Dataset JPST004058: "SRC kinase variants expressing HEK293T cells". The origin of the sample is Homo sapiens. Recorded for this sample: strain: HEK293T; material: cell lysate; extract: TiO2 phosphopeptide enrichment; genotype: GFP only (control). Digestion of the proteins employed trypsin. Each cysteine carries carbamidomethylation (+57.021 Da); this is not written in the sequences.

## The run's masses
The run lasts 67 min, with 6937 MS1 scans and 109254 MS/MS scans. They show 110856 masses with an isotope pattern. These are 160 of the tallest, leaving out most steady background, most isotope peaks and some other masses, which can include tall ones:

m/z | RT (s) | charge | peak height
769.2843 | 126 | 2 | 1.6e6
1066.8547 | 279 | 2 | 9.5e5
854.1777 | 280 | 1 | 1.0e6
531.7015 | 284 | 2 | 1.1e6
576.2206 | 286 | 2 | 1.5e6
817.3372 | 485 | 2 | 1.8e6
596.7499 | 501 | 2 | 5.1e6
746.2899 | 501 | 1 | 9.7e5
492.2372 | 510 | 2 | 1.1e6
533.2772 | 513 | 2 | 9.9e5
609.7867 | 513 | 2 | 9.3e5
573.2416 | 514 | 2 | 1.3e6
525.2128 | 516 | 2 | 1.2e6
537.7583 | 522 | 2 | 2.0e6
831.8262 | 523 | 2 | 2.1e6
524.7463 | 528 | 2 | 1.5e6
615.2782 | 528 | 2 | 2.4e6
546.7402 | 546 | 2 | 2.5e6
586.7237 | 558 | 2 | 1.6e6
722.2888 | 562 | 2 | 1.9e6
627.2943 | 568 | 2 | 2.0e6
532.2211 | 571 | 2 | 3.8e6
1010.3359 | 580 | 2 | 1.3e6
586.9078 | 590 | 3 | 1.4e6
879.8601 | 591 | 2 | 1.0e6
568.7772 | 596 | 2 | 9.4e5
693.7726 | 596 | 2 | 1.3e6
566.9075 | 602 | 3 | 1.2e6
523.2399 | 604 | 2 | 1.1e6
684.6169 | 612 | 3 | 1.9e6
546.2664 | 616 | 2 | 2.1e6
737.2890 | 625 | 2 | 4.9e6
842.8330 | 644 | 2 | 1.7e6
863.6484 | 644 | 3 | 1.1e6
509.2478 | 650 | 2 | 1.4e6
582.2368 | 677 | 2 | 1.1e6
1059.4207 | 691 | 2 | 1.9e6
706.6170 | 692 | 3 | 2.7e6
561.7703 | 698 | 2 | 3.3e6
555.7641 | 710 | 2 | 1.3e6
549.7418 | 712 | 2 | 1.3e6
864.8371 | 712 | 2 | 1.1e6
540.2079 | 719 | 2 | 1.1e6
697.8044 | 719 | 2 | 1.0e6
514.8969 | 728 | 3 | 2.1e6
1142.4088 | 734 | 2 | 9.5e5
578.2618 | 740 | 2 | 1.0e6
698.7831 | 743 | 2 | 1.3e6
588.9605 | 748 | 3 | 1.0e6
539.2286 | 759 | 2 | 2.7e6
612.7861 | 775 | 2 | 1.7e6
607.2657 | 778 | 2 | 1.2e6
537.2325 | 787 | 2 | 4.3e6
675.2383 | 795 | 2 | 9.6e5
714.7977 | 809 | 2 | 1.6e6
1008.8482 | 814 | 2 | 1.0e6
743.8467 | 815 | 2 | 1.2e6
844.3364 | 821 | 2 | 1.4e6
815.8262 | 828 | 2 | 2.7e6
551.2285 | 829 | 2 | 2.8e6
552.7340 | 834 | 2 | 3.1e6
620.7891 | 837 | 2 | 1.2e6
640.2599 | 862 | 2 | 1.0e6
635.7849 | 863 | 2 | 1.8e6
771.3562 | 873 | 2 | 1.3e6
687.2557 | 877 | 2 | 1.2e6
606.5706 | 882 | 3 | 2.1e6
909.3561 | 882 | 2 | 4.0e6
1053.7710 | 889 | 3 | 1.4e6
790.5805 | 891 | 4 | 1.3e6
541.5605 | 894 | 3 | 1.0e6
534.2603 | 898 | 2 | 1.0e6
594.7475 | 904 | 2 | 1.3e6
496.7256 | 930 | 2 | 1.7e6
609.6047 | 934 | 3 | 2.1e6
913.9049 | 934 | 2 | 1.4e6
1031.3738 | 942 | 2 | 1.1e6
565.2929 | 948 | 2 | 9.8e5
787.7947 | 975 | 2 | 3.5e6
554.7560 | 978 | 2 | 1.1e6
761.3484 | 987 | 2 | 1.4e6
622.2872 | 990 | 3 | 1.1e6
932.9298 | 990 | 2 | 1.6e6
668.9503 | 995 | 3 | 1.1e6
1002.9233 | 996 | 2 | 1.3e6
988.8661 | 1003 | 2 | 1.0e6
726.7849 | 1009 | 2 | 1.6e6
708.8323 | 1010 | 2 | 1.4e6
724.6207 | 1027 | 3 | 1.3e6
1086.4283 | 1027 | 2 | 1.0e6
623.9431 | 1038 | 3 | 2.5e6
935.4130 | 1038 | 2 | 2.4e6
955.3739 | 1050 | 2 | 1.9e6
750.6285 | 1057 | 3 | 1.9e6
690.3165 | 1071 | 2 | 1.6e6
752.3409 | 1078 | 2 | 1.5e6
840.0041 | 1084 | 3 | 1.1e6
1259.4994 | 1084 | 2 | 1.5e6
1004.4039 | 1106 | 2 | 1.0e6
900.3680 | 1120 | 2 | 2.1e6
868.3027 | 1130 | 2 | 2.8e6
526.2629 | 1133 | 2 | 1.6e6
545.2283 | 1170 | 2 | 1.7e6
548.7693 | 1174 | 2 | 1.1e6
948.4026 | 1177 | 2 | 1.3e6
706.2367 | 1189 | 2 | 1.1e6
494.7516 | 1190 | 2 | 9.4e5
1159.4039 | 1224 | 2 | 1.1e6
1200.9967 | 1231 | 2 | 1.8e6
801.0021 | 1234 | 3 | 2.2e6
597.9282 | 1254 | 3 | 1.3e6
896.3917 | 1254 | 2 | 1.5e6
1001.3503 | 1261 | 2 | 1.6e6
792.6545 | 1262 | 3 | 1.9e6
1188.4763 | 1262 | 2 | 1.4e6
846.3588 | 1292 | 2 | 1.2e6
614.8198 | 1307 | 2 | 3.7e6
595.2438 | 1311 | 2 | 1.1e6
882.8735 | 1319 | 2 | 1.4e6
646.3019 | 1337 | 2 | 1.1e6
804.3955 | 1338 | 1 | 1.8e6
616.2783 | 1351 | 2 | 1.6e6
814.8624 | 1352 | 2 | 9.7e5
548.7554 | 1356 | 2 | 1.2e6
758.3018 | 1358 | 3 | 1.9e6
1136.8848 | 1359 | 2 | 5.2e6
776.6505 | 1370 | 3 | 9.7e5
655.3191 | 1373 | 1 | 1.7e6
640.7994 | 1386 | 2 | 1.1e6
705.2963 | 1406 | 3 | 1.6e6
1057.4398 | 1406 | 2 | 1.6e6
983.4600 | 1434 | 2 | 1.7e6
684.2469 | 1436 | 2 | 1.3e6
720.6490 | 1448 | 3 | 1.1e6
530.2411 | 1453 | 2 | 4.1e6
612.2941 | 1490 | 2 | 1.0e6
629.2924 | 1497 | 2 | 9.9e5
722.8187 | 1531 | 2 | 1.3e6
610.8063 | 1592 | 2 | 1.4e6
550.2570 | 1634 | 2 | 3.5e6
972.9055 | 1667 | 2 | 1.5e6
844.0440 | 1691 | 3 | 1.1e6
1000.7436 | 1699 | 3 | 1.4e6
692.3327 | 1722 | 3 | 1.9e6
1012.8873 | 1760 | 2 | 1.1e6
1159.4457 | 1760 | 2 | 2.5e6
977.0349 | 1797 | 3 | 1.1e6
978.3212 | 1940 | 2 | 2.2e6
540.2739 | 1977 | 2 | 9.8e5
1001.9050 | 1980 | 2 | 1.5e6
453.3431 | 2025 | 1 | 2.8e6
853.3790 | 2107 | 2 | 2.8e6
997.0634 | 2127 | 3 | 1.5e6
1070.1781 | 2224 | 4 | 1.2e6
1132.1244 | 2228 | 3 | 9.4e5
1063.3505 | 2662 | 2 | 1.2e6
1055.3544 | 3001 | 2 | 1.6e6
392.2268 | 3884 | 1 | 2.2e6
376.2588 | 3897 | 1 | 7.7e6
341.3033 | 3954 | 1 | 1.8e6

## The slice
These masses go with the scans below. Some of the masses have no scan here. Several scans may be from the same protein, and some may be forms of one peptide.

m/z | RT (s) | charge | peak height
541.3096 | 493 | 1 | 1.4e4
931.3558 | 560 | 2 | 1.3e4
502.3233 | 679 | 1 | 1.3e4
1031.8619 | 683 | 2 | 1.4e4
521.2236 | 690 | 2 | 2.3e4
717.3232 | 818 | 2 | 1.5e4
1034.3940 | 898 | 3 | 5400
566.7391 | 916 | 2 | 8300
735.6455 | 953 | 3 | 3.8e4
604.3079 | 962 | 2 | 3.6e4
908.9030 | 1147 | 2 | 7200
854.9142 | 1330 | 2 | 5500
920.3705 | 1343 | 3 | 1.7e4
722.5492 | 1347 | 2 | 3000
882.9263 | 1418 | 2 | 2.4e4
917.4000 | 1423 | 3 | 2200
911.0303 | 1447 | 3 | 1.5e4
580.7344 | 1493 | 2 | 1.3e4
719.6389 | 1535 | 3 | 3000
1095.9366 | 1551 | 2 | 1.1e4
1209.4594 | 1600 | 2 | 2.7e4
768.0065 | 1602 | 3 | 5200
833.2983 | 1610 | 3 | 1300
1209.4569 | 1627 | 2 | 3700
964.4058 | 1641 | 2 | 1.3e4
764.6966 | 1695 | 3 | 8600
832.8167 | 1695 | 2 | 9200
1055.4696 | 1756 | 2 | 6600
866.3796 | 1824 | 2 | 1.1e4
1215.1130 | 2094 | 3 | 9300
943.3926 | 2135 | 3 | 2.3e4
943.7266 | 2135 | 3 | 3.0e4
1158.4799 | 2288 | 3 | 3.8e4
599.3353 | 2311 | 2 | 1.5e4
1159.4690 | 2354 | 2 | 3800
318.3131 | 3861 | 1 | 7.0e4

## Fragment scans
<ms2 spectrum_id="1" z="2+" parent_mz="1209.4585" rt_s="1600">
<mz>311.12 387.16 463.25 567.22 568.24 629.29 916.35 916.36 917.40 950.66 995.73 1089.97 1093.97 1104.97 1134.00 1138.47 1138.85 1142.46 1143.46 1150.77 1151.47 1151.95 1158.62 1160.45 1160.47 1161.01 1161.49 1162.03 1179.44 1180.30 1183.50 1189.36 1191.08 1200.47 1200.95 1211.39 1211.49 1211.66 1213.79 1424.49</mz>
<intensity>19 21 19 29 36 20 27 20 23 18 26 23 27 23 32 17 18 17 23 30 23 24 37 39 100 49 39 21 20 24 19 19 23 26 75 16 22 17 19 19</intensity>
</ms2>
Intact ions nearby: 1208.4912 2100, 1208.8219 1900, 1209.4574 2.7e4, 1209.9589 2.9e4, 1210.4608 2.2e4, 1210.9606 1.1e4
Assigned peaks:
463.25 y5
387.16 b3
629.29 b5
916.36 b8
1160.47 precursor-H3PO4 2+
1200.47 precursor-H2O 2+
1200.95 precursor-NH3 2+
Peptide: RDDIEDGDS[Phospho]MIS[Phospho]SATSDTGSAK (prob. 10%); alternatively RDDIEDGDS[Phospho]MISSATS[Phospho]DTGSAK (prob. 10%); alternatively RDDIEDGDS[Phospho]MISS[Phospho]ATSDTGSAK (prob. 10%); alternatively RDDIEDGDSMIS[Phospho]S[Phospho]ATSDTGSAK (prob. 5%)
Source protein: Protein polybromo-1 (PBRM1, Q86U86), if the peptide is right

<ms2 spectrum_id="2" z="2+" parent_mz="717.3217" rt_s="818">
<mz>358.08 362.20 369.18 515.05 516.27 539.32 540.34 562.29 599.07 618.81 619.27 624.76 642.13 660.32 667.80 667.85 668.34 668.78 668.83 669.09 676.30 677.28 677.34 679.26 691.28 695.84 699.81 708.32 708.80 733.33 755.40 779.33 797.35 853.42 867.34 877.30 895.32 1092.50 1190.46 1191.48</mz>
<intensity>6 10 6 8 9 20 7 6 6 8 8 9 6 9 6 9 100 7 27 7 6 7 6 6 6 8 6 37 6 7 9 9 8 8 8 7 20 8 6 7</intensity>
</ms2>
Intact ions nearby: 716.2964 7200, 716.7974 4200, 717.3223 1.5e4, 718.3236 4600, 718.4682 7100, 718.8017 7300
Assigned peaks: no ion series assigned
Peptide: no reliable match

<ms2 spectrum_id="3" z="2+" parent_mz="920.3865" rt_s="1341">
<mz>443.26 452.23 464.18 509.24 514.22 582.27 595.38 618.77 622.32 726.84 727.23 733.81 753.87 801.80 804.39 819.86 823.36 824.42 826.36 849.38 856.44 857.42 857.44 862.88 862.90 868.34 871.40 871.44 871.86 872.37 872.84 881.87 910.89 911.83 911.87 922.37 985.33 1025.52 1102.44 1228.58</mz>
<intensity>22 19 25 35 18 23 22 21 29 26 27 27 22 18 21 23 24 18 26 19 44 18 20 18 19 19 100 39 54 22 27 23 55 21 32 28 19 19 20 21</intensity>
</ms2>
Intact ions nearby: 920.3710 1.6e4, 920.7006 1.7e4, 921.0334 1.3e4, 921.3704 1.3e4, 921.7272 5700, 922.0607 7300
Assigned peaks:
452.23 y3
509.24 y4
856.44 y7
1228.58 y10
733.81 y12 2+
819.86 y14 2+
727.23 b7
514.22 b6-H3PO4
871.40 precursor-H3PO4 2+
911.87 precursor-NH3 2+
Peptide: NSATS[Phospho]ADEQPHIGNYR (prob. 80%); alternatively NSAT[Phospho]SADEQPHIGNYR (prob. 10%); alternatively NS[Phospho]ATSADEQPHIGNYR (prob. 5%)
Source protein: Serine/threonine-protein kinase MARK2 (MARK2, Q7KZI7)

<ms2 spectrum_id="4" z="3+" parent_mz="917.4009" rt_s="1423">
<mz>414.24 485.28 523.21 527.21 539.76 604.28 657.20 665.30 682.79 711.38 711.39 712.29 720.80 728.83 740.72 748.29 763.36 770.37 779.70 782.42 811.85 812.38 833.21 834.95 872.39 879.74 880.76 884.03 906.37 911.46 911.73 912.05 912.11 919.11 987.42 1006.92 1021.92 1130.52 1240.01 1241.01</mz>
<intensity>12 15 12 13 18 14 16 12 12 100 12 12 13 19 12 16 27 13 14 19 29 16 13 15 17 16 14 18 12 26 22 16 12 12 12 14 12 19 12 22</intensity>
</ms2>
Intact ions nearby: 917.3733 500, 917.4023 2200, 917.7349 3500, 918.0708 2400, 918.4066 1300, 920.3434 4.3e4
Assigned peaks:
414.24 y4
485.28 y5
711.38 y7
782.42 y8
911.46 y9
728.83 y14 2+
527.21 b11 2+
712.29 b14 2+
811.85 b16 2+
1240.01 b25 2+
911.73 precursor-NH3 3+
Peptide: RGEAAS[Phospho]GSGAELQEQAGCEAPEAAAPR (prob. 45%); alternatively RGEAASGS[Phospho]GAELQEQAGCEAPEAAAPR (prob. 45%)
Source protein: Protein FAM8A1 (FAM8A1, Q9UBU6)

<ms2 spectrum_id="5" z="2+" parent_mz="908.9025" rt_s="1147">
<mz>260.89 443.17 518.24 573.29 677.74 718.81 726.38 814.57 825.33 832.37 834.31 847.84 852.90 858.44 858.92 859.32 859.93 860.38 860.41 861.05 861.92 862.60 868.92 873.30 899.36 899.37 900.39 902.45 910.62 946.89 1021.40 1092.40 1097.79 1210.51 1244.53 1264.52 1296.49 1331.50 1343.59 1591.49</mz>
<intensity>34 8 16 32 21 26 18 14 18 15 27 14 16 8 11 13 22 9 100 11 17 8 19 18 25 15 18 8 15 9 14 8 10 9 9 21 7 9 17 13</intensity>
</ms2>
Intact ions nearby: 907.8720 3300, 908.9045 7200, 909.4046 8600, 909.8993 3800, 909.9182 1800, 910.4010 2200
Assigned peaks:
859.32 y7
1244.53 y11
1343.59 y12
573.29 b5
726.38 b7-NH3
900.39 precursor-NH3 2+
Peptide: SKEEVGINTETS[Phospho]SAER (prob. 25%); alternatively SKEEVGINTETSS[Phospho]AER (prob. 25%); alternatively SKEEVGINTET[Phospho]SSAER (prob. 5%)
Source protein: Bifunctional 3'-5' exonuclease/ATP-dependent helicase WRN (WRN, Q14191), if the peptide is right

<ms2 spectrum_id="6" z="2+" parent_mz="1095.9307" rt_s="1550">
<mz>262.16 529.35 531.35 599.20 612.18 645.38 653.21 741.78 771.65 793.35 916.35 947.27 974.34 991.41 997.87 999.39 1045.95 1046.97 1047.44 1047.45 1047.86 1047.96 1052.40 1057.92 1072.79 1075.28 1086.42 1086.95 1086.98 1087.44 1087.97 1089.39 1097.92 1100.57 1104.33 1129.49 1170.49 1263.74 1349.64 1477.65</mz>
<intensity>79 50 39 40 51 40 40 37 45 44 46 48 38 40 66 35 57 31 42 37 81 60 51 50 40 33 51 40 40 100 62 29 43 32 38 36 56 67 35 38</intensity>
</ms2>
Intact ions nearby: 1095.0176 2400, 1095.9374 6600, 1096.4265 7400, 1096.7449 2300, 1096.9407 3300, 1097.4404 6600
Assigned peaks:
529.35 y4
1477.65 y12
599.20 b5
1087.44 precursor-NH3 2+
Peptide: KTSS[Phospho]DDESEEDEDDLLQR (prob. 20%); alternatively KTS[Phospho]SDDESEEDEDDLLQR (prob. 15%); alternatively KT[Phospho]SSDDESEEDEDDLLQR (prob. 10%); alternatively KTSSDDES[Phospho]EEDEDDLLQR (prob. 10%)
Source protein: U3 small nucleolar RNA-associated protein 18 homolog (UTP18, Q9Y5J1), if the peptide is right

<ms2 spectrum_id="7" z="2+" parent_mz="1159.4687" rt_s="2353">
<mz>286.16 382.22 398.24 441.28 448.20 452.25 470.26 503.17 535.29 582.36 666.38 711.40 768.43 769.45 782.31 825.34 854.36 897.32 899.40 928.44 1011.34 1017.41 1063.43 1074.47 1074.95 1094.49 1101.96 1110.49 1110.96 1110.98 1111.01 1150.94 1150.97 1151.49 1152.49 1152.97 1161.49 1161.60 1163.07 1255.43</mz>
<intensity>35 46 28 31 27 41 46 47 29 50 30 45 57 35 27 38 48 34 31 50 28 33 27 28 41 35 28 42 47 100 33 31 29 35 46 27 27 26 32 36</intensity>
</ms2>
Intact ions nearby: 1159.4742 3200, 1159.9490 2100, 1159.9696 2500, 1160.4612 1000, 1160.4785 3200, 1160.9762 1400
Assigned peaks:
448.20 y4
1017.41 y19 2+
398.24 b4
582.36 b6
711.40 b7
768.43 b8
452.25 b5-NH3
1110.49 precursor-H3PO4 2+
1150.97 precursor-NH3 2+
1110.98 precursor-H3PO4 2+ M+1
Peptide: NGILAIEGTGSDVDDDMS[Phospho]GDEK (prob. 50%); alternatively NGILAIEGTGS[Phospho]DVDDDMSGDEK (prob. 25%); alternatively NGILAIEGT[Phospho]GSDVDDDMSGDEK (prob. 10%)
Source protein: Ubiquitin carboxyl-terminal hydrolase 9X (USP9X, Q93008)

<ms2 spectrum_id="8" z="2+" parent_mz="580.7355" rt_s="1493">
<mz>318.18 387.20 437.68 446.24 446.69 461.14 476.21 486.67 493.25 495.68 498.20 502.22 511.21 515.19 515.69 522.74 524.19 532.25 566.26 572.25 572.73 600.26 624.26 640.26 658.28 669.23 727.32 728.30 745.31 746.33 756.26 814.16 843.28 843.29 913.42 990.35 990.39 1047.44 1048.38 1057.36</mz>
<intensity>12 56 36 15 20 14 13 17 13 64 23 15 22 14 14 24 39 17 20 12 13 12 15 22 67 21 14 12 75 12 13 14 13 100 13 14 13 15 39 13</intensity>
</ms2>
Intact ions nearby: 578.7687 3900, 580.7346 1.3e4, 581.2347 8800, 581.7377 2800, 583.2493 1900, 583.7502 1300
Assigned peaks:
387.20 y3
502.22 y4
669.23 y5
756.26 y6
843.29 y7
990.35 y8
495.68 y8 2+
524.19 y9 2+
318.18 b3
658.28 y6-H3PO4
745.31 y7-H3PO4
446.69 y8-H3PO4 2+
486.67 y8-H2O 2+
515.19 y9-H2O 2+
Peptide: LGFSSS[Phospho]DPDR (prob. 90%); alternatively LGFSS[Phospho]SDPDR (prob. 10%)
Source protein: DDB1- and CUL4-associated factor 1 (DCAF1, Q9Y4B6)

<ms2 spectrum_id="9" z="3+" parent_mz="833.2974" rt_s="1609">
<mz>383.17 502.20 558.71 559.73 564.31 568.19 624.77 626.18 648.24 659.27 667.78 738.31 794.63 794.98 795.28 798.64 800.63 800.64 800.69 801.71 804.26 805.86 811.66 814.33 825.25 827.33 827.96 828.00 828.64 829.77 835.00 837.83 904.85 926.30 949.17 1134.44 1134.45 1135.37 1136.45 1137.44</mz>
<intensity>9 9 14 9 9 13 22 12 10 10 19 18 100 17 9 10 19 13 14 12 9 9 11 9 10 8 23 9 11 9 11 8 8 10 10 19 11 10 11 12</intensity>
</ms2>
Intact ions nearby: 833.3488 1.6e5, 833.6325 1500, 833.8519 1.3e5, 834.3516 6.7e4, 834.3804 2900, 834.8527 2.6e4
Assigned peaks:
825.25 y7
926.30 y8
626.18 y11 2+
502.20 b9 2+
1134.44 b10
667.78 b12 2+
558.71 b10-H2O 2+
659.27 b12-NH3 2+
800.63 precursor-H3PO4 3+
Peptide: RDDIEDGDSMISS[Phospho]ATS[Phospho]DTGS[Phospho]AK (prob. 20%); alternatively RDDIEDGDSMISS[Phospho]ATS[Phospho]DT[Phospho]GSAK (prob. 10%); alternatively RDDIEDGDSMISS[Phospho]ATSDT[Phospho]GS[Phospho]AK (prob. 10%); alternatively RDDIEDGDSMIS[Phospho]SATS[Phospho]DTGS[Phospho]AK (prob. 5%)
Source protein: Protein polybromo-1 (PBRM1, Q86U86), if the peptide is right

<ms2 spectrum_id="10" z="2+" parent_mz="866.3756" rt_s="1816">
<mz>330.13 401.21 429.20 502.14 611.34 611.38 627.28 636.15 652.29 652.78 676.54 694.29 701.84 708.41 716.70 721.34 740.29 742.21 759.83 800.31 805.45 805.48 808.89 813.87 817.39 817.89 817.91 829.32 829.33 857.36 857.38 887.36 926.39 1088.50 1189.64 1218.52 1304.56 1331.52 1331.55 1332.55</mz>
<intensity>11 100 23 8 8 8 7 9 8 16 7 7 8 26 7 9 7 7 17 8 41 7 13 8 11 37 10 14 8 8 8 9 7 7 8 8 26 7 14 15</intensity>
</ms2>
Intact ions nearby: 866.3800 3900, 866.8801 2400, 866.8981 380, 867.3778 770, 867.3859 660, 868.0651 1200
Assigned peaks:
401.21 y3
611.34 y5
708.41 y6
805.45 y7
652.29 y11 2+
330.13 b3
429.20 b4
1331.55 b12
627.28 b6-H2O
829.32 b8-H3PO4
926.39 b9-H3PO4
817.39 precursor-H3PO4 2+
857.38 precursor-H2O 2+
1332.55 b12 M+1
Peptide: DVDVSEDS[Phospho]PPPLPER (prob. 70%); alternatively DVDVS[Phospho]EDSPPPLPER (prob. 20%)
Source protein: Tyrosine-protein phosphatase non-receptor type 12 (PTPN12, Q05209)

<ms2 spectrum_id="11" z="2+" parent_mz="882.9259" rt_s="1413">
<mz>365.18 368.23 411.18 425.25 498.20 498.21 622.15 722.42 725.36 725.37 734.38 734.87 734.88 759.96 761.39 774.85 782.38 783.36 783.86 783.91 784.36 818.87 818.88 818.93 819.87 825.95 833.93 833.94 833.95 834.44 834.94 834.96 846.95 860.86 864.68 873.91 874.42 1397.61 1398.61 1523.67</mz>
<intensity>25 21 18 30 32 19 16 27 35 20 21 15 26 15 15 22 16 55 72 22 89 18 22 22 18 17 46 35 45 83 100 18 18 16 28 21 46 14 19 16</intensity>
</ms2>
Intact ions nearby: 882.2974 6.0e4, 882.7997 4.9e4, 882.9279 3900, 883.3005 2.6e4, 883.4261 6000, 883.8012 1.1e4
Assigned peaks:
498.20 y4
1397.61 y13
783.36 y15 2+
818.87 y16 2+
368.23 b4
425.25 b5
722.42 b8
734.38 y15-H3PO4 2+
774.85 y15-NH3 2+
834.44 b9-NH3
833.94 precursor-H3PO4 2+
873.91 precursor-H2O 2+
874.42 precursor-NH3 2+
734.88 y15-H3PO4 2+ M+1
783.86 y15 2+ M+1
784.36 y15 2+ M+2
1398.61 y13 M+1
Peptide: KAPAGPSLEETSVS[Phospho]SPK (prob. 35%); alternatively KAPAGPSLEETSVSS[Phospho]PK (prob. 25%); alternatively KAPAGPSLEETS[Phospho]VSSPK (prob. 15%); alternatively KAPAGPSLEET[Phospho]SVSSPK (prob. 10%)
Source protein: HEAT repeat-containing protein 6 (HEATR6, Q6AI08)

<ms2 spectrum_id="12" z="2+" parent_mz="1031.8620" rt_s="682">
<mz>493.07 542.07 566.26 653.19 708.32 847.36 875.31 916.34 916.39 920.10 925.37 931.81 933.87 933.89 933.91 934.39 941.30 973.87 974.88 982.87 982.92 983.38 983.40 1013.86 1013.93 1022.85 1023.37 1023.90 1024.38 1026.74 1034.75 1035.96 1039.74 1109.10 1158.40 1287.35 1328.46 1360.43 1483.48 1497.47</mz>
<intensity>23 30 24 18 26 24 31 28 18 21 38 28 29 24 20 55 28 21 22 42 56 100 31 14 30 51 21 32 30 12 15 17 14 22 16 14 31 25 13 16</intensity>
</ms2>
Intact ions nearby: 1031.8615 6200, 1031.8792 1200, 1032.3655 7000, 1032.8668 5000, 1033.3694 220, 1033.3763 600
Assigned peaks:
875.31 y7
1360.43 y12
1497.47 y13
931.81 y16 2+
847.36 b8
934.39 b9
916.39 b9-H2O
982.87 precursor-H3PO4 2+
1022.85 precursor-H2O 2+
Peptide: VTSDYHSGSSS[Phospho]SDEETS[Phospho]K (prob. 15%); alternatively VTSDYHSGSSS[Phospho]S[Phospho]DEETSK (prob. 10%); alternatively VTSDYHSGSS[Phospho]SS[Phospho]DEETSK (prob. 10%); alternatively VTSDYHSGSS[Phospho]S[Phospho]SDEETSK (prob. 10%)
Source protein: Protein BTG3 (BTG3, Q14201), if the peptide is right

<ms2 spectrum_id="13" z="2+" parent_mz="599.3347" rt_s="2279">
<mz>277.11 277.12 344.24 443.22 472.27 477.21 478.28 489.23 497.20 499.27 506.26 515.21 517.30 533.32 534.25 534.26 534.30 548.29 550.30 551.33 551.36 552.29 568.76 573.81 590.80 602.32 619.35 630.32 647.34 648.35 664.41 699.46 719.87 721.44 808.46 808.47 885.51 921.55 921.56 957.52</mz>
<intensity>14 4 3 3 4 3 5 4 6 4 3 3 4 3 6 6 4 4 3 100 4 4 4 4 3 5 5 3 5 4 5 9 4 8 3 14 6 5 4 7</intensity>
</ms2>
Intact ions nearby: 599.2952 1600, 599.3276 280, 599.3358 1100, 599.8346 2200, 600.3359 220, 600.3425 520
Assigned peaks: no ion series assigned
Peptide: no reliable match

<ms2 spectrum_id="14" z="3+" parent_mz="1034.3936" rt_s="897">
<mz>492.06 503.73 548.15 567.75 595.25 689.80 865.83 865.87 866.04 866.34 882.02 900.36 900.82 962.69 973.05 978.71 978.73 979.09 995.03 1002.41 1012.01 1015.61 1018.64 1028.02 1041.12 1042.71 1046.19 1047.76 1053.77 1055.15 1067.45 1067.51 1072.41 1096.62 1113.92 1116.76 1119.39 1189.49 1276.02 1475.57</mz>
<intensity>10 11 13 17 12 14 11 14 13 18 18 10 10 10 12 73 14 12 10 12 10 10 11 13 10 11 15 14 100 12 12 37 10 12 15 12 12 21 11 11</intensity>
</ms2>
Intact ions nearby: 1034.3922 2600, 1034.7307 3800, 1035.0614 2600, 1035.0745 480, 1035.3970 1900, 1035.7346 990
Assigned peaks: no ion series assigned
Peptide: no reliable match

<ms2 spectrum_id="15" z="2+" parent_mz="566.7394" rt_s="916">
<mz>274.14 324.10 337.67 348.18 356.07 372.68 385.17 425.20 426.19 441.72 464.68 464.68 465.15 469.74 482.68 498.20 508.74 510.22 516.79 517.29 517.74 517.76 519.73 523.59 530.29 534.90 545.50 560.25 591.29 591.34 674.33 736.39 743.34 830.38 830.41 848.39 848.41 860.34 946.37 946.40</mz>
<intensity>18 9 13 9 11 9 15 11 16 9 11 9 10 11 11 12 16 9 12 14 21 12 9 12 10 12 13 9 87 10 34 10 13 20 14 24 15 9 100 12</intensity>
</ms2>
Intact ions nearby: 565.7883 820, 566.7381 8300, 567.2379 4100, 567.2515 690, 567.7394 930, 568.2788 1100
Assigned peaks:
591.29 y5
946.37 y8
274.14 b3
674.33 y6-H3PO4
337.67 y6-H3PO4 2+
848.39 y8-H3PO4
464.68 y8-H2O 2+
517.74 precursor-H3PO4 2+
Peptide: SVSST[Phospho]PTMSR (prob. 75%)
Source protein: TATA element modulatory factor (TMF1, P82094), if the peptide is right

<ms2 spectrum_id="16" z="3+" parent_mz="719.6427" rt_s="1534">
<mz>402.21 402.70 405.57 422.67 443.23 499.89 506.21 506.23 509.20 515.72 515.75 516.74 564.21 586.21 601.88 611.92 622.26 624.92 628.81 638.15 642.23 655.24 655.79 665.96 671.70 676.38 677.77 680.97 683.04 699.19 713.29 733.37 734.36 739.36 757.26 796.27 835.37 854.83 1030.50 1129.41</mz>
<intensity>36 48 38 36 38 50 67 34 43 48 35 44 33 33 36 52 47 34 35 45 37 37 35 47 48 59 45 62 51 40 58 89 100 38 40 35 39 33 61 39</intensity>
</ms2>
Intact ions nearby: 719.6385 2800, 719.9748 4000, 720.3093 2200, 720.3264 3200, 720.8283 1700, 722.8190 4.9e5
Assigned peaks:
733.37 y6
402.70 y7 2+
1030.50 y9
515.75 y9 2+
564.21 b10 2+
Peptide: KSS[Phospho]PPASS[Phospho]PQPEAPTSSWR (prob. 25%); alternatively KSSPPAS[Phospho]S[Phospho]PQPEAPTSSWR (prob. 10%); alternatively KS[Phospho]SPPASS[Phospho]PQPEAPTSSWR (prob. 5%); alternatively KSS[Phospho]PPAS[Phospho]SPQPEAPTSSWR (prob. 5%)
Source protein: Isoform GRK6B of G protein-coupled receptor kinase 6 (GRK6, P43250-2), if the peptide is right

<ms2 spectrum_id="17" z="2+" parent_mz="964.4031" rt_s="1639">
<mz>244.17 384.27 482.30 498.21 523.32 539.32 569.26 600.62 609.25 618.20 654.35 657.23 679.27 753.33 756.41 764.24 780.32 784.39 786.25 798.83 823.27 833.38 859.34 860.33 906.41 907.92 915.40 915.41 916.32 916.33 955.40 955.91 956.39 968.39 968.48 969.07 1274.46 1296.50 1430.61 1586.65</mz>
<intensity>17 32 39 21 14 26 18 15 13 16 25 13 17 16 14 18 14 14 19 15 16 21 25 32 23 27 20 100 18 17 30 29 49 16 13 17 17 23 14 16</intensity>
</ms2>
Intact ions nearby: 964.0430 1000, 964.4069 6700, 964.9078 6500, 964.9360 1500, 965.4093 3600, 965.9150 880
Assigned peaks:
244.17 y2
1274.46 y10
859.34 y15 2+
482.30 b5
539.32 b6
654.35 b7
1430.61 b13
1586.65 b15-H3PO4
915.41 precursor-H3PO4 2+
955.40 precursor-H2O 2+
Peptide: PLSLAGDEETECQSS[Phospho]PK (prob. 35%); alternatively PLSLAGDEETECQS[Phospho]SPK (prob. 5%)
Source protein: tRNA 2'-phosphotransferase 1 (TRPT1, Q86TN4), if the peptide is right

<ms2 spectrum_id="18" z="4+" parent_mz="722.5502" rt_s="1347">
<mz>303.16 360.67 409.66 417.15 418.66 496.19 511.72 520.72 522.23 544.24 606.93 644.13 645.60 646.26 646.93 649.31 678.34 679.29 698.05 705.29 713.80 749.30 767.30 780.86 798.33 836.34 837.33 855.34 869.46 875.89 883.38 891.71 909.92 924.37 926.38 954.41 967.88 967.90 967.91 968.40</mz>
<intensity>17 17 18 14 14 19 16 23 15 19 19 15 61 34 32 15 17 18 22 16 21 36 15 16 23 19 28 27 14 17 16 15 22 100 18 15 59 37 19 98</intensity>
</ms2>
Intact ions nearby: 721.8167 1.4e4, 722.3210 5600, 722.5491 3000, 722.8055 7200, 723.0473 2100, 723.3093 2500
Assigned peaks:
924.37 y17 2+
967.88 y18 2+
645.60 y18 3+
496.19 b4
767.30 b7
520.72 b10 2+
869.46 y9-H3PO4
749.30 b7-H2O
836.34 b8-H2O
418.66 b8-H2O 2+
511.72 b10-H2O 2+
698.05 precursor-H3PO4 4+
Peptide: RATS[Phospho]PSSSVSGDFDDGHHSVST[Phospho]PGPSR (prob. 20%); alternatively RATS[Phospho]PSSSVSGDFDDGHHSVS[Phospho]TPGPSR (prob. 10%); alternatively RATS[Phospho]PSSSVSGDFDDGHHSVSTPGPS[Phospho]R (prob. 5%); alternatively RATS[Phospho]PSSSVSGDFDDGHHS[Phospho]VSTPGPSR (prob. 5%)
Source protein: Protein polybromo-1 (PBRM1, Q86U86), if the peptide is right

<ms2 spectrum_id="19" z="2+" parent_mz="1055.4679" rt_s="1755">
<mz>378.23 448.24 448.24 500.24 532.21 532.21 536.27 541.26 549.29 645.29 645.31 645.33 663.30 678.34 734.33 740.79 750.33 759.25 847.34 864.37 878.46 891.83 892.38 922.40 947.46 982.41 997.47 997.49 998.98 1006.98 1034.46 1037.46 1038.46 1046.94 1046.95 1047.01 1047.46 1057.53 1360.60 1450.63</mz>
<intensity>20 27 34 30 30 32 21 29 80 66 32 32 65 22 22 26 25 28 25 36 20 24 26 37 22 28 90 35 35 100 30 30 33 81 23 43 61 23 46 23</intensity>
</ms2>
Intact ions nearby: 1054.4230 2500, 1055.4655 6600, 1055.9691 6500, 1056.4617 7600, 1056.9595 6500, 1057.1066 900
Assigned peaks:
448.24 y4
549.29 y5
1360.60 y12
663.30 b6
750.33 b7
864.37 b8
532.21 b5-H2O
645.29 b6-H2O
847.34 b8-NH3
1034.46 b10-H2O
1046.95 precursor-NH3 2+
Peptide: TTMESISNTSTQS[Phospho]LTAETK (prob. 40%); alternatively TTMESISNTS[Phospho]TQSLTAETK (prob. 30%); alternatively TTMESISNTST[Phospho]QSLTAETK (prob. 15%)
Source protein: TATA element modulatory factor (TMF1, P82094)

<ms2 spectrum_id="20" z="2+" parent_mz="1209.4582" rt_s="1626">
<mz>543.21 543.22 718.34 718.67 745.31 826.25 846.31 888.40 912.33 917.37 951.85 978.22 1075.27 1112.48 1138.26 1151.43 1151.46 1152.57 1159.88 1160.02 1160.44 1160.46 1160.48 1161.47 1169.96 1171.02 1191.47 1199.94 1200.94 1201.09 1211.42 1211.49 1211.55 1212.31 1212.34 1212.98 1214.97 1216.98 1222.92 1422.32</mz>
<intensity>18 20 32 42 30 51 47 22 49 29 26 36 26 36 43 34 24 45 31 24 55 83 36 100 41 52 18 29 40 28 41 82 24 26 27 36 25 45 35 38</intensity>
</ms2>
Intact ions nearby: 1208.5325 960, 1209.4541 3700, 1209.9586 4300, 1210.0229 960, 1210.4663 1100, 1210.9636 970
Assigned peaks:
543.22 y5
846.31 y8
917.37 y9
1160.46 precursor-H3PO4 2+
1200.94 precursor-NH3 2+
Peptide: RDDIEDGDS[Phospho]MISSATSDT[Phospho]GSAK (prob. 10%); alternatively RDDIEDGDS[Phospho]MISSATSDTGS[Phospho]AK (prob. 10%); alternatively RDDIEDGDS[Phospho]MIS[Phospho]SATSDTGSAK (prob. 5%); alternatively RDDIEDGDS[Phospho]MISSATS[Phospho]DTGSAK (prob. 5%)
Source protein: Protein polybromo-1 (PBRM1, Q86U86), if the peptide is right

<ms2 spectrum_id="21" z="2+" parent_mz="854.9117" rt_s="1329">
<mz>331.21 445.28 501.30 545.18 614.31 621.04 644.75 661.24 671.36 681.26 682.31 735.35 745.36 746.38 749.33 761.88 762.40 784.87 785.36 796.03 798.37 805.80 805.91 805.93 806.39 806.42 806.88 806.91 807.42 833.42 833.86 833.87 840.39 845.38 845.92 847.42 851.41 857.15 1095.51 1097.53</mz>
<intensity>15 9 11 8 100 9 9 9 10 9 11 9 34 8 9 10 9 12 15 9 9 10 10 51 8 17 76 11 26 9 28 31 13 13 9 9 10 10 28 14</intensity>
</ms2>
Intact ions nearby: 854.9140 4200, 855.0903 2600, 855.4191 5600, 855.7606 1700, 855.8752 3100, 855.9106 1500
Assigned peaks: no ion series assigned
Peptide: unknown

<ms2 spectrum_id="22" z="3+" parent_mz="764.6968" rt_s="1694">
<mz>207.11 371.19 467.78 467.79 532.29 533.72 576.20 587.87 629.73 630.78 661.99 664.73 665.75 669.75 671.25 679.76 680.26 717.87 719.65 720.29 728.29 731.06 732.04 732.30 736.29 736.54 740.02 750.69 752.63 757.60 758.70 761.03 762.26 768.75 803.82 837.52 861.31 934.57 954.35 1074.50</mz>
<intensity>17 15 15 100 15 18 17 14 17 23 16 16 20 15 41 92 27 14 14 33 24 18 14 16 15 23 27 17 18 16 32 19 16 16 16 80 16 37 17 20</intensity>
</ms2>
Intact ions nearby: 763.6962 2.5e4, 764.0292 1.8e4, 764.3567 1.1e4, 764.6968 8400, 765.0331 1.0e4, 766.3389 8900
Assigned peaks:
837.52 y8
934.57 y9
467.79 y9 2+
679.76 b11 2+
728.29 b12 2+
671.25 b11-NH3 2+
803.82 b14-NH3 2+
732.04 precursor-H3PO4 3+
758.70 precursor-H2O 3+
Peptide: KRESESES[Phospho]DETPPAAPQLIK (prob. 20%); alternatively KRES[Phospho]ESESDETPPAAPQLIK (prob. 20%); alternatively KRESES[Phospho]ESDETPPAAPQLIK (prob. 15%)
Source protein: H/ACA ribonucleoprotein complex subunit DKC1 (DKC1, O60832), if the peptide is right

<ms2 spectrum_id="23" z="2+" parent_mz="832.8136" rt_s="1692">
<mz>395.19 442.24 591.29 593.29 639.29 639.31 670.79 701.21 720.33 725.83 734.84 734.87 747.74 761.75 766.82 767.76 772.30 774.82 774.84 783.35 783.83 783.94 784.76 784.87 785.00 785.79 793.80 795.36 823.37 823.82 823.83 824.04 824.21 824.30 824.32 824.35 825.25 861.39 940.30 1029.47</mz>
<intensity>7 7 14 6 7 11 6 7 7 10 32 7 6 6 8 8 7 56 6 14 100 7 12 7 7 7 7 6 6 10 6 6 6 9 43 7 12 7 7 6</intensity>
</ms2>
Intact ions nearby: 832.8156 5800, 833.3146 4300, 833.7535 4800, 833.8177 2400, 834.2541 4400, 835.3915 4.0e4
Assigned peaks:
591.29 y5
772.30 y6
639.29 b5
442.24 b4-H3PO4
795.36 b7-H3PO4
783.83 precursor-H3PO4 2+
823.82 precursor-H2O 2+
824.30 precursor-NH3 2+
Peptide: KPFS[Phospho]VSS[Phospho]T[Phospho]PTMSR (prob. 40%); alternatively KPFS[Phospho]VS[Phospho]ST[Phospho]PTMSR (prob. 20%); alternatively KPFSVS[Phospho]S[Phospho]T[Phospho]PTMSR (prob. 5%)
Source protein: TATA element modulatory factor (TMF1, P82094), if the peptide is right

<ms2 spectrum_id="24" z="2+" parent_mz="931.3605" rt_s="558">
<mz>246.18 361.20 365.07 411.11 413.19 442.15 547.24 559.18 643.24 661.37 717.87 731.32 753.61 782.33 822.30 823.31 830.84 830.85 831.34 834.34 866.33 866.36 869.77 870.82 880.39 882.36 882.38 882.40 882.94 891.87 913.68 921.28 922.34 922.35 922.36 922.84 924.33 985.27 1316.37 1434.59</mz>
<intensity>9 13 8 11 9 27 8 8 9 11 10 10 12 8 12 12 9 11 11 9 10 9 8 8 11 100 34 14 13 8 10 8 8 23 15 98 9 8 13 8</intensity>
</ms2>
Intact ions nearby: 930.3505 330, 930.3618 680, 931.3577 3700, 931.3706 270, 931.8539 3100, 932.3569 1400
Assigned peaks: no ion series assigned
Peptide: unidentified

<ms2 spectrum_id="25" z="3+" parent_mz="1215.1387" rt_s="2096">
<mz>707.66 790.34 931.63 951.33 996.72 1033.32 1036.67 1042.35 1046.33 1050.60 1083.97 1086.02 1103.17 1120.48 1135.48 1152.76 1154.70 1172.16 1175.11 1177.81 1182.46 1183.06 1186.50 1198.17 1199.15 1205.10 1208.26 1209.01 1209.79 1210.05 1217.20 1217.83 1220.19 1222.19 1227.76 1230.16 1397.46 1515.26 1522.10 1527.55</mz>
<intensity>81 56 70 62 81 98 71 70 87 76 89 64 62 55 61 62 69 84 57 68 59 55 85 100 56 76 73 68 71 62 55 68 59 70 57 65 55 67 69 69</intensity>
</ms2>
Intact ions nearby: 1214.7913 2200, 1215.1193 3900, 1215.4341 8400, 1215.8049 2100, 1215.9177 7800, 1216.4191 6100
Assigned peaks: no ion series assigned
Peptide: no confident match

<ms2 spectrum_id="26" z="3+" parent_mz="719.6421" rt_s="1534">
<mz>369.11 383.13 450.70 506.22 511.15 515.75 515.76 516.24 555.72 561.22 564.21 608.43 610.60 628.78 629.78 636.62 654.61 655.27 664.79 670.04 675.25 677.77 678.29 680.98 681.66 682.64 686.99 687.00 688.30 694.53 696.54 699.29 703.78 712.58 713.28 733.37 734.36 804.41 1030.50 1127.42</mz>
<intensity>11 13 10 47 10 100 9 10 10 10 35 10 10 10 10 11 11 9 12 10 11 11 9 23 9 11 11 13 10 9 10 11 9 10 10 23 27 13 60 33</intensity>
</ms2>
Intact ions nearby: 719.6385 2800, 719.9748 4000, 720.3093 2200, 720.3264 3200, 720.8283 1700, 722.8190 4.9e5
Assigned peaks:
733.37 y6
804.41 y7
1030.50 y9
515.75 y9 2+
383.13 b3
1127.42 b10
564.21 b10 2+
686.99 precursor-H3PO4 3+
Peptide: KSS[Phospho]PPASS[Phospho]PQPEAPTSSWR (prob. 35%); alternatively KS[Phospho]SPPASS[Phospho]PQPEAPTSSWR (prob. 10%); alternatively KSS[Phospho]PPAS[Phospho]SPQPEAPTSSWR (prob. 5%)
Source protein: Isoform GRK6B of G protein-coupled receptor kinase 6 (GRK6, P43250-2), if the peptide is right

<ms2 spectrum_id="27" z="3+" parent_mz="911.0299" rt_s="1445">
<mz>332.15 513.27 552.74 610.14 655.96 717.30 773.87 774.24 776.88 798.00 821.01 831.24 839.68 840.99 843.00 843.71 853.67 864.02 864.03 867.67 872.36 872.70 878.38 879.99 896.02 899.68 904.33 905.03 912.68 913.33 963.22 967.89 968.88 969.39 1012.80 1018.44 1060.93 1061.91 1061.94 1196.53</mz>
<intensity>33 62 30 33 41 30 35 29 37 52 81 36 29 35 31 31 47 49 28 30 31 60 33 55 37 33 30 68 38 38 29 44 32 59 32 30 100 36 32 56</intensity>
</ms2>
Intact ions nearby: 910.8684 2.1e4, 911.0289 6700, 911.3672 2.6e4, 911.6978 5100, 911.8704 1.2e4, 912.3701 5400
Assigned peaks:
513.27 y5
552.74 y10 2+
967.89 y18 2+
1060.93 y20 2+
798.00 y23 3+
853.67 y24 3+
878.38 precursor-H3PO4 3+
905.03 precursor-H2O 3+
332.15 int(GHH)
Peptide: ATS[Phospho]PSSSVSGDFDDGHHS[Phospho]VSTPGPSR (prob. 15%); alternatively ATS[Phospho]PSSSVSGDFDDGHHSVS[Phospho]TPGPSR (prob. 10%); alternatively ATS[Phospho]PSSSVSGDFDDGHHSVST[Phospho]PGPSR (prob. 5%)
Source protein: Protein polybromo-1 (PBRM1, Q86U86), if the peptide is right

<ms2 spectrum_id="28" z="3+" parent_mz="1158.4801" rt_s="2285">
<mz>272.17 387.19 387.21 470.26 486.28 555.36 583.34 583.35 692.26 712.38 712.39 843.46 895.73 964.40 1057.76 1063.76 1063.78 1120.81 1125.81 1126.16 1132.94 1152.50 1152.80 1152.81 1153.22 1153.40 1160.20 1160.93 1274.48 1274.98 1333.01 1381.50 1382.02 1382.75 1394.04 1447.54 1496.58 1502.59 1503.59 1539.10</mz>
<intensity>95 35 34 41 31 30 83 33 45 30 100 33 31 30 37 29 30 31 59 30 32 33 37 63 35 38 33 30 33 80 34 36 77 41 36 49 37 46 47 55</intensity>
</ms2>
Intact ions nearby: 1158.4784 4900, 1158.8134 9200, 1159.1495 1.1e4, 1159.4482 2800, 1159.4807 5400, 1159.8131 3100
Assigned peaks:
272.17 y2
387.19 y3
486.28 y4
1132.94 y20 2+
1381.50 y25 2+
1502.59 y27 2+
470.26 b5
583.34 b6
712.39 b7
1394.04 b26 2+
1125.81 precursor-H3PO4 3+
1152.80 precursor-NH3 3+
Peptide: N[Deamidated]GILAIEGTGS[Phospho]DVDDDMSGDEKQDNESNVDPR (prob. 65%)
Source protein: Ubiquitin carboxyl-terminal hydrolase 9X (USP9X, Q93008), if the peptide is right

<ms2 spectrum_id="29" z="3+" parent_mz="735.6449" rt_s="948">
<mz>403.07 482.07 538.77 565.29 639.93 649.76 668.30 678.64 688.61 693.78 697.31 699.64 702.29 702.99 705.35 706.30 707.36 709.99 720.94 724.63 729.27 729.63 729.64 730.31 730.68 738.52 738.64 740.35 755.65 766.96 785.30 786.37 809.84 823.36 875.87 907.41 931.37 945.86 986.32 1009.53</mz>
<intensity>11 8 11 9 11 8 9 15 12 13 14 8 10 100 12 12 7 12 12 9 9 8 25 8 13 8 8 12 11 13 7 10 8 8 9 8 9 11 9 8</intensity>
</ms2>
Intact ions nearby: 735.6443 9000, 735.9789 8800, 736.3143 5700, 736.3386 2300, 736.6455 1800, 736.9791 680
Assigned peaks:
705.35 y7
907.41 y9
823.36 y16 2+
649.76 b12 2+
785.30 b15-H2O 2+
702.99 precursor-H3PO4 3+
729.64 precursor-H2O 3+
Peptide: NSSRDS[Phospho]GRGDSVSDSGSDALR (prob. 20%); alternatively NSSRDSGRGDS[Phospho]VSDSGSDALR (prob. 20%); alternatively NSS[Phospho]RDSGRGDSVSDSGSDALR (prob. 10%); alternatively NS[Phospho]SRDSGRGDSVSDSGSDALR (prob. 10%)
Source protein: Programmed cell death protein 4 (PDCD4, Q53EL6), if the peptide is right

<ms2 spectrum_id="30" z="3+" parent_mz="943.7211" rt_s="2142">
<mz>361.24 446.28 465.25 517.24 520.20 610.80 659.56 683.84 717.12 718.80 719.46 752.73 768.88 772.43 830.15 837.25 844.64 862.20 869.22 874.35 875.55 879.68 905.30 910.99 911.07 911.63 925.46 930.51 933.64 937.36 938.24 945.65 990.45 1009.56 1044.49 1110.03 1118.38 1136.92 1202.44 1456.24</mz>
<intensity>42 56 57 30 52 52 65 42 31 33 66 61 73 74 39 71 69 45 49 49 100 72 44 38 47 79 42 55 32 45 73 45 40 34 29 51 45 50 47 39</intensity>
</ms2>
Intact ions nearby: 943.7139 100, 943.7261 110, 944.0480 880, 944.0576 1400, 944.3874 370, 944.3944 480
Assigned peaks: no ion series assigned
Peptide: unassigned

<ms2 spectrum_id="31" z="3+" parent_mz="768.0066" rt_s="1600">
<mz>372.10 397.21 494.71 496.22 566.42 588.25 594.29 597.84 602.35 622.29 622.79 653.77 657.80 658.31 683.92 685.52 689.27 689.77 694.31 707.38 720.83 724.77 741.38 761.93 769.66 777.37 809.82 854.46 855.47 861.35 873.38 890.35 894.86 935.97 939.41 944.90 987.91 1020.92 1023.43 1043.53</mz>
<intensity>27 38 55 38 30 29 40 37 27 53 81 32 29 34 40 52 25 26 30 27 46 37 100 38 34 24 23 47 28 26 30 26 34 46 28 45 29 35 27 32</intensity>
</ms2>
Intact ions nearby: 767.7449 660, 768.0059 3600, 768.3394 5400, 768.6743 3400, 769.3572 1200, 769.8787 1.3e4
Assigned peaks:
397.21 y3
741.38 y7
854.46 y8
622.29 y12 2+
657.80 y13 2+
494.71 b8 2+
724.77 b13 2+
809.82 b15 2+
1020.92 y19-H2O 2+
894.86 b17-H2O 2+
944.90 b18-NH3 2+
622.79 y12 2+ M+1
Peptide: DKEEEEEVAGGDCIGSTVYSK (prob. 90%)
Source protein: Protein SAAL1 (SAAL1, Q96ER3)

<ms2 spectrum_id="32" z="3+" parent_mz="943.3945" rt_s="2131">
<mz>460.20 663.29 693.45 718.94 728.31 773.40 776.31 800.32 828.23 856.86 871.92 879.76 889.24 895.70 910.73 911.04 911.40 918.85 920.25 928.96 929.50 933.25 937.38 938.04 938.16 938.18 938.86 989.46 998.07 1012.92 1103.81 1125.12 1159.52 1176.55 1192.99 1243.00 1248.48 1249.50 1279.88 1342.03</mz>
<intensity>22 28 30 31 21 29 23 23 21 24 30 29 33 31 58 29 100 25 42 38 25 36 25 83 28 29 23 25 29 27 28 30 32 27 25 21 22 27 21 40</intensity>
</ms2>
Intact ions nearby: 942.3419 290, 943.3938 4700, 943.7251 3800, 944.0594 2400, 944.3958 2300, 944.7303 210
Assigned peaks:
460.20 b4
773.40 b7
929.50 b8
663.29 b11 2+
856.86 b14 2+
1248.48 b21 2+
910.73 precursor-H3PO4 3+
937.38 precursor-H2O 3+
Peptide: KSEDSLLRNS[Phospho]DEEES[Phospho]ASESELWK (prob. 25%); alternatively KSEDSLLRNS[Phospho]DEEESAS[Phospho]ESELWK (prob. 20%); alternatively KSEDSLLRNS[Phospho]DEEESASES[Phospho]ELWK (prob. 15%); alternatively KSEDSLLRNSDEEES[Phospho]ASES[Phospho]ELWK (prob. 10%)
Source protein: Protein FRA10AC1 (FRA10AC1, Q70Z53), if the peptide is right

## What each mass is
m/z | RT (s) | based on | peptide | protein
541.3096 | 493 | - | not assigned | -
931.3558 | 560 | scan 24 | not assigned | -
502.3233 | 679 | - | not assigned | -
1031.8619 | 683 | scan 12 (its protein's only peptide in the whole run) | VTSDYHSGSSS[Phospho]SDEETS[Phospho]K (only a guess) | BTG3, if the peptide is right (rests on one peptide)
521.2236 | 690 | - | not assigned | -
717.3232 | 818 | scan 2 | not assigned | -
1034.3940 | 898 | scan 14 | not assigned | -
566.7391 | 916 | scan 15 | SVSST[Phospho]PTMSR (uncertain) | TMF1, if the peptide is right
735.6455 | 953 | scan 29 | NSSRDS[Phospho]GRGDSVSDSGSDALR (only a guess) | PDCD4, if the peptide is right
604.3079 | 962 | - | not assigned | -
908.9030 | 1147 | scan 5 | SKEEVGINTETS[Phospho]SAER (only a guess) | WRN, if the peptide is right
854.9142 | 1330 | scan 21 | not assigned | -
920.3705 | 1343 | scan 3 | NSATS[Phospho]ADEQPHIGNYR (site uncertain) | MARK2
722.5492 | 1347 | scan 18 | RATS[Phospho]PSSSVSGDFDDGHHSVST[Phospho]PGPSR (only a guess) | PBRM1, if the peptide is right
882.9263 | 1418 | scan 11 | KAPAGPSLEETSVS[Phospho]SPK (site uncertain) | HEATR6
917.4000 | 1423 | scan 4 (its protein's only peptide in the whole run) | RGEAAS[Phospho]GSGAELQEQAGCEAPEAAAPR (site uncertain) | FAM8A1 (rests on one peptide)
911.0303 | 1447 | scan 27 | ATS[Phospho]PSSSVSGDFDDGHHS[Phospho]VSTPGPSR (only a guess) | PBRM1, if the peptide is right
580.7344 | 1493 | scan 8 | LGFSSS[Phospho]DPDR (site uncertain) | DCAF1
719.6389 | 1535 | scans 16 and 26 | KSS[Phospho]PPASS[Phospho]PQPEAPTSSWR (only a guess) | GRK6, if the peptide is right
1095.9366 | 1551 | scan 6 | KTSS[Phospho]DDESEEDEDDLLQR (only a guess) | UTP18, if the peptide is right
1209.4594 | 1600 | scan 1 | RDDIEDGDS[Phospho]MIS[Phospho]SATSDTGSAK (only a guess) | PBRM1, if the peptide is right
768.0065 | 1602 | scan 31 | DKEEEEEVAGGDCIGSTVYSK | SAAL1
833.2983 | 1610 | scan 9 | RDDIEDGDSMISS[Phospho]ATS[Phospho]DTGS[Phospho]AK (only a guess) | PBRM1, if the peptide is right
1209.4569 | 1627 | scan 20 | RDDIEDGDS[Phospho]MISSATSDT[Phospho]GSAK (only a guess) | PBRM1, if the peptide is right
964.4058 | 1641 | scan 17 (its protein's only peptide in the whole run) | PLSLAGDEETECQSS[Phospho]PK (only a guess) | TRPT1, if the peptide is right (rests on one peptide)
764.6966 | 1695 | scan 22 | KRESESES[Phospho]DETPPAAPQLIK (only a guess) | DKC1, if the peptide is right
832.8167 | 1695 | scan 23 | KPFS[Phospho]VSS[Phospho]T[Phospho]PTMSR (only a guess) | TMF1, if the peptide is right
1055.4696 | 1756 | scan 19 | TTMESISNTSTQS[Phospho]LTAETK (site uncertain) | TMF1
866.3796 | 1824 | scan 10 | DVDVSEDS[Phospho]PPPLPER (site uncertain) | PTPN12
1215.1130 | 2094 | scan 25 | not assigned | -
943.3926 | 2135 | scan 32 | KSEDSLLRNS[Phospho]DEEES[Phospho]ASESELWK (only a guess) | FRA10AC1, if the peptide is right
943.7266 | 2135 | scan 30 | not assigned | -
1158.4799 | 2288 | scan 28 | N[Deamidated]GILAIEGTGS[Phospho]DVDDDMSGDEKQDNESNVDPR (uncertain) | USP9X, if the peptide is right
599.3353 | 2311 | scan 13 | not assigned | -
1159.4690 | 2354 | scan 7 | NGILAIEGTGSDVDDDMS[Phospho]GDEK (site uncertain) | USP9X
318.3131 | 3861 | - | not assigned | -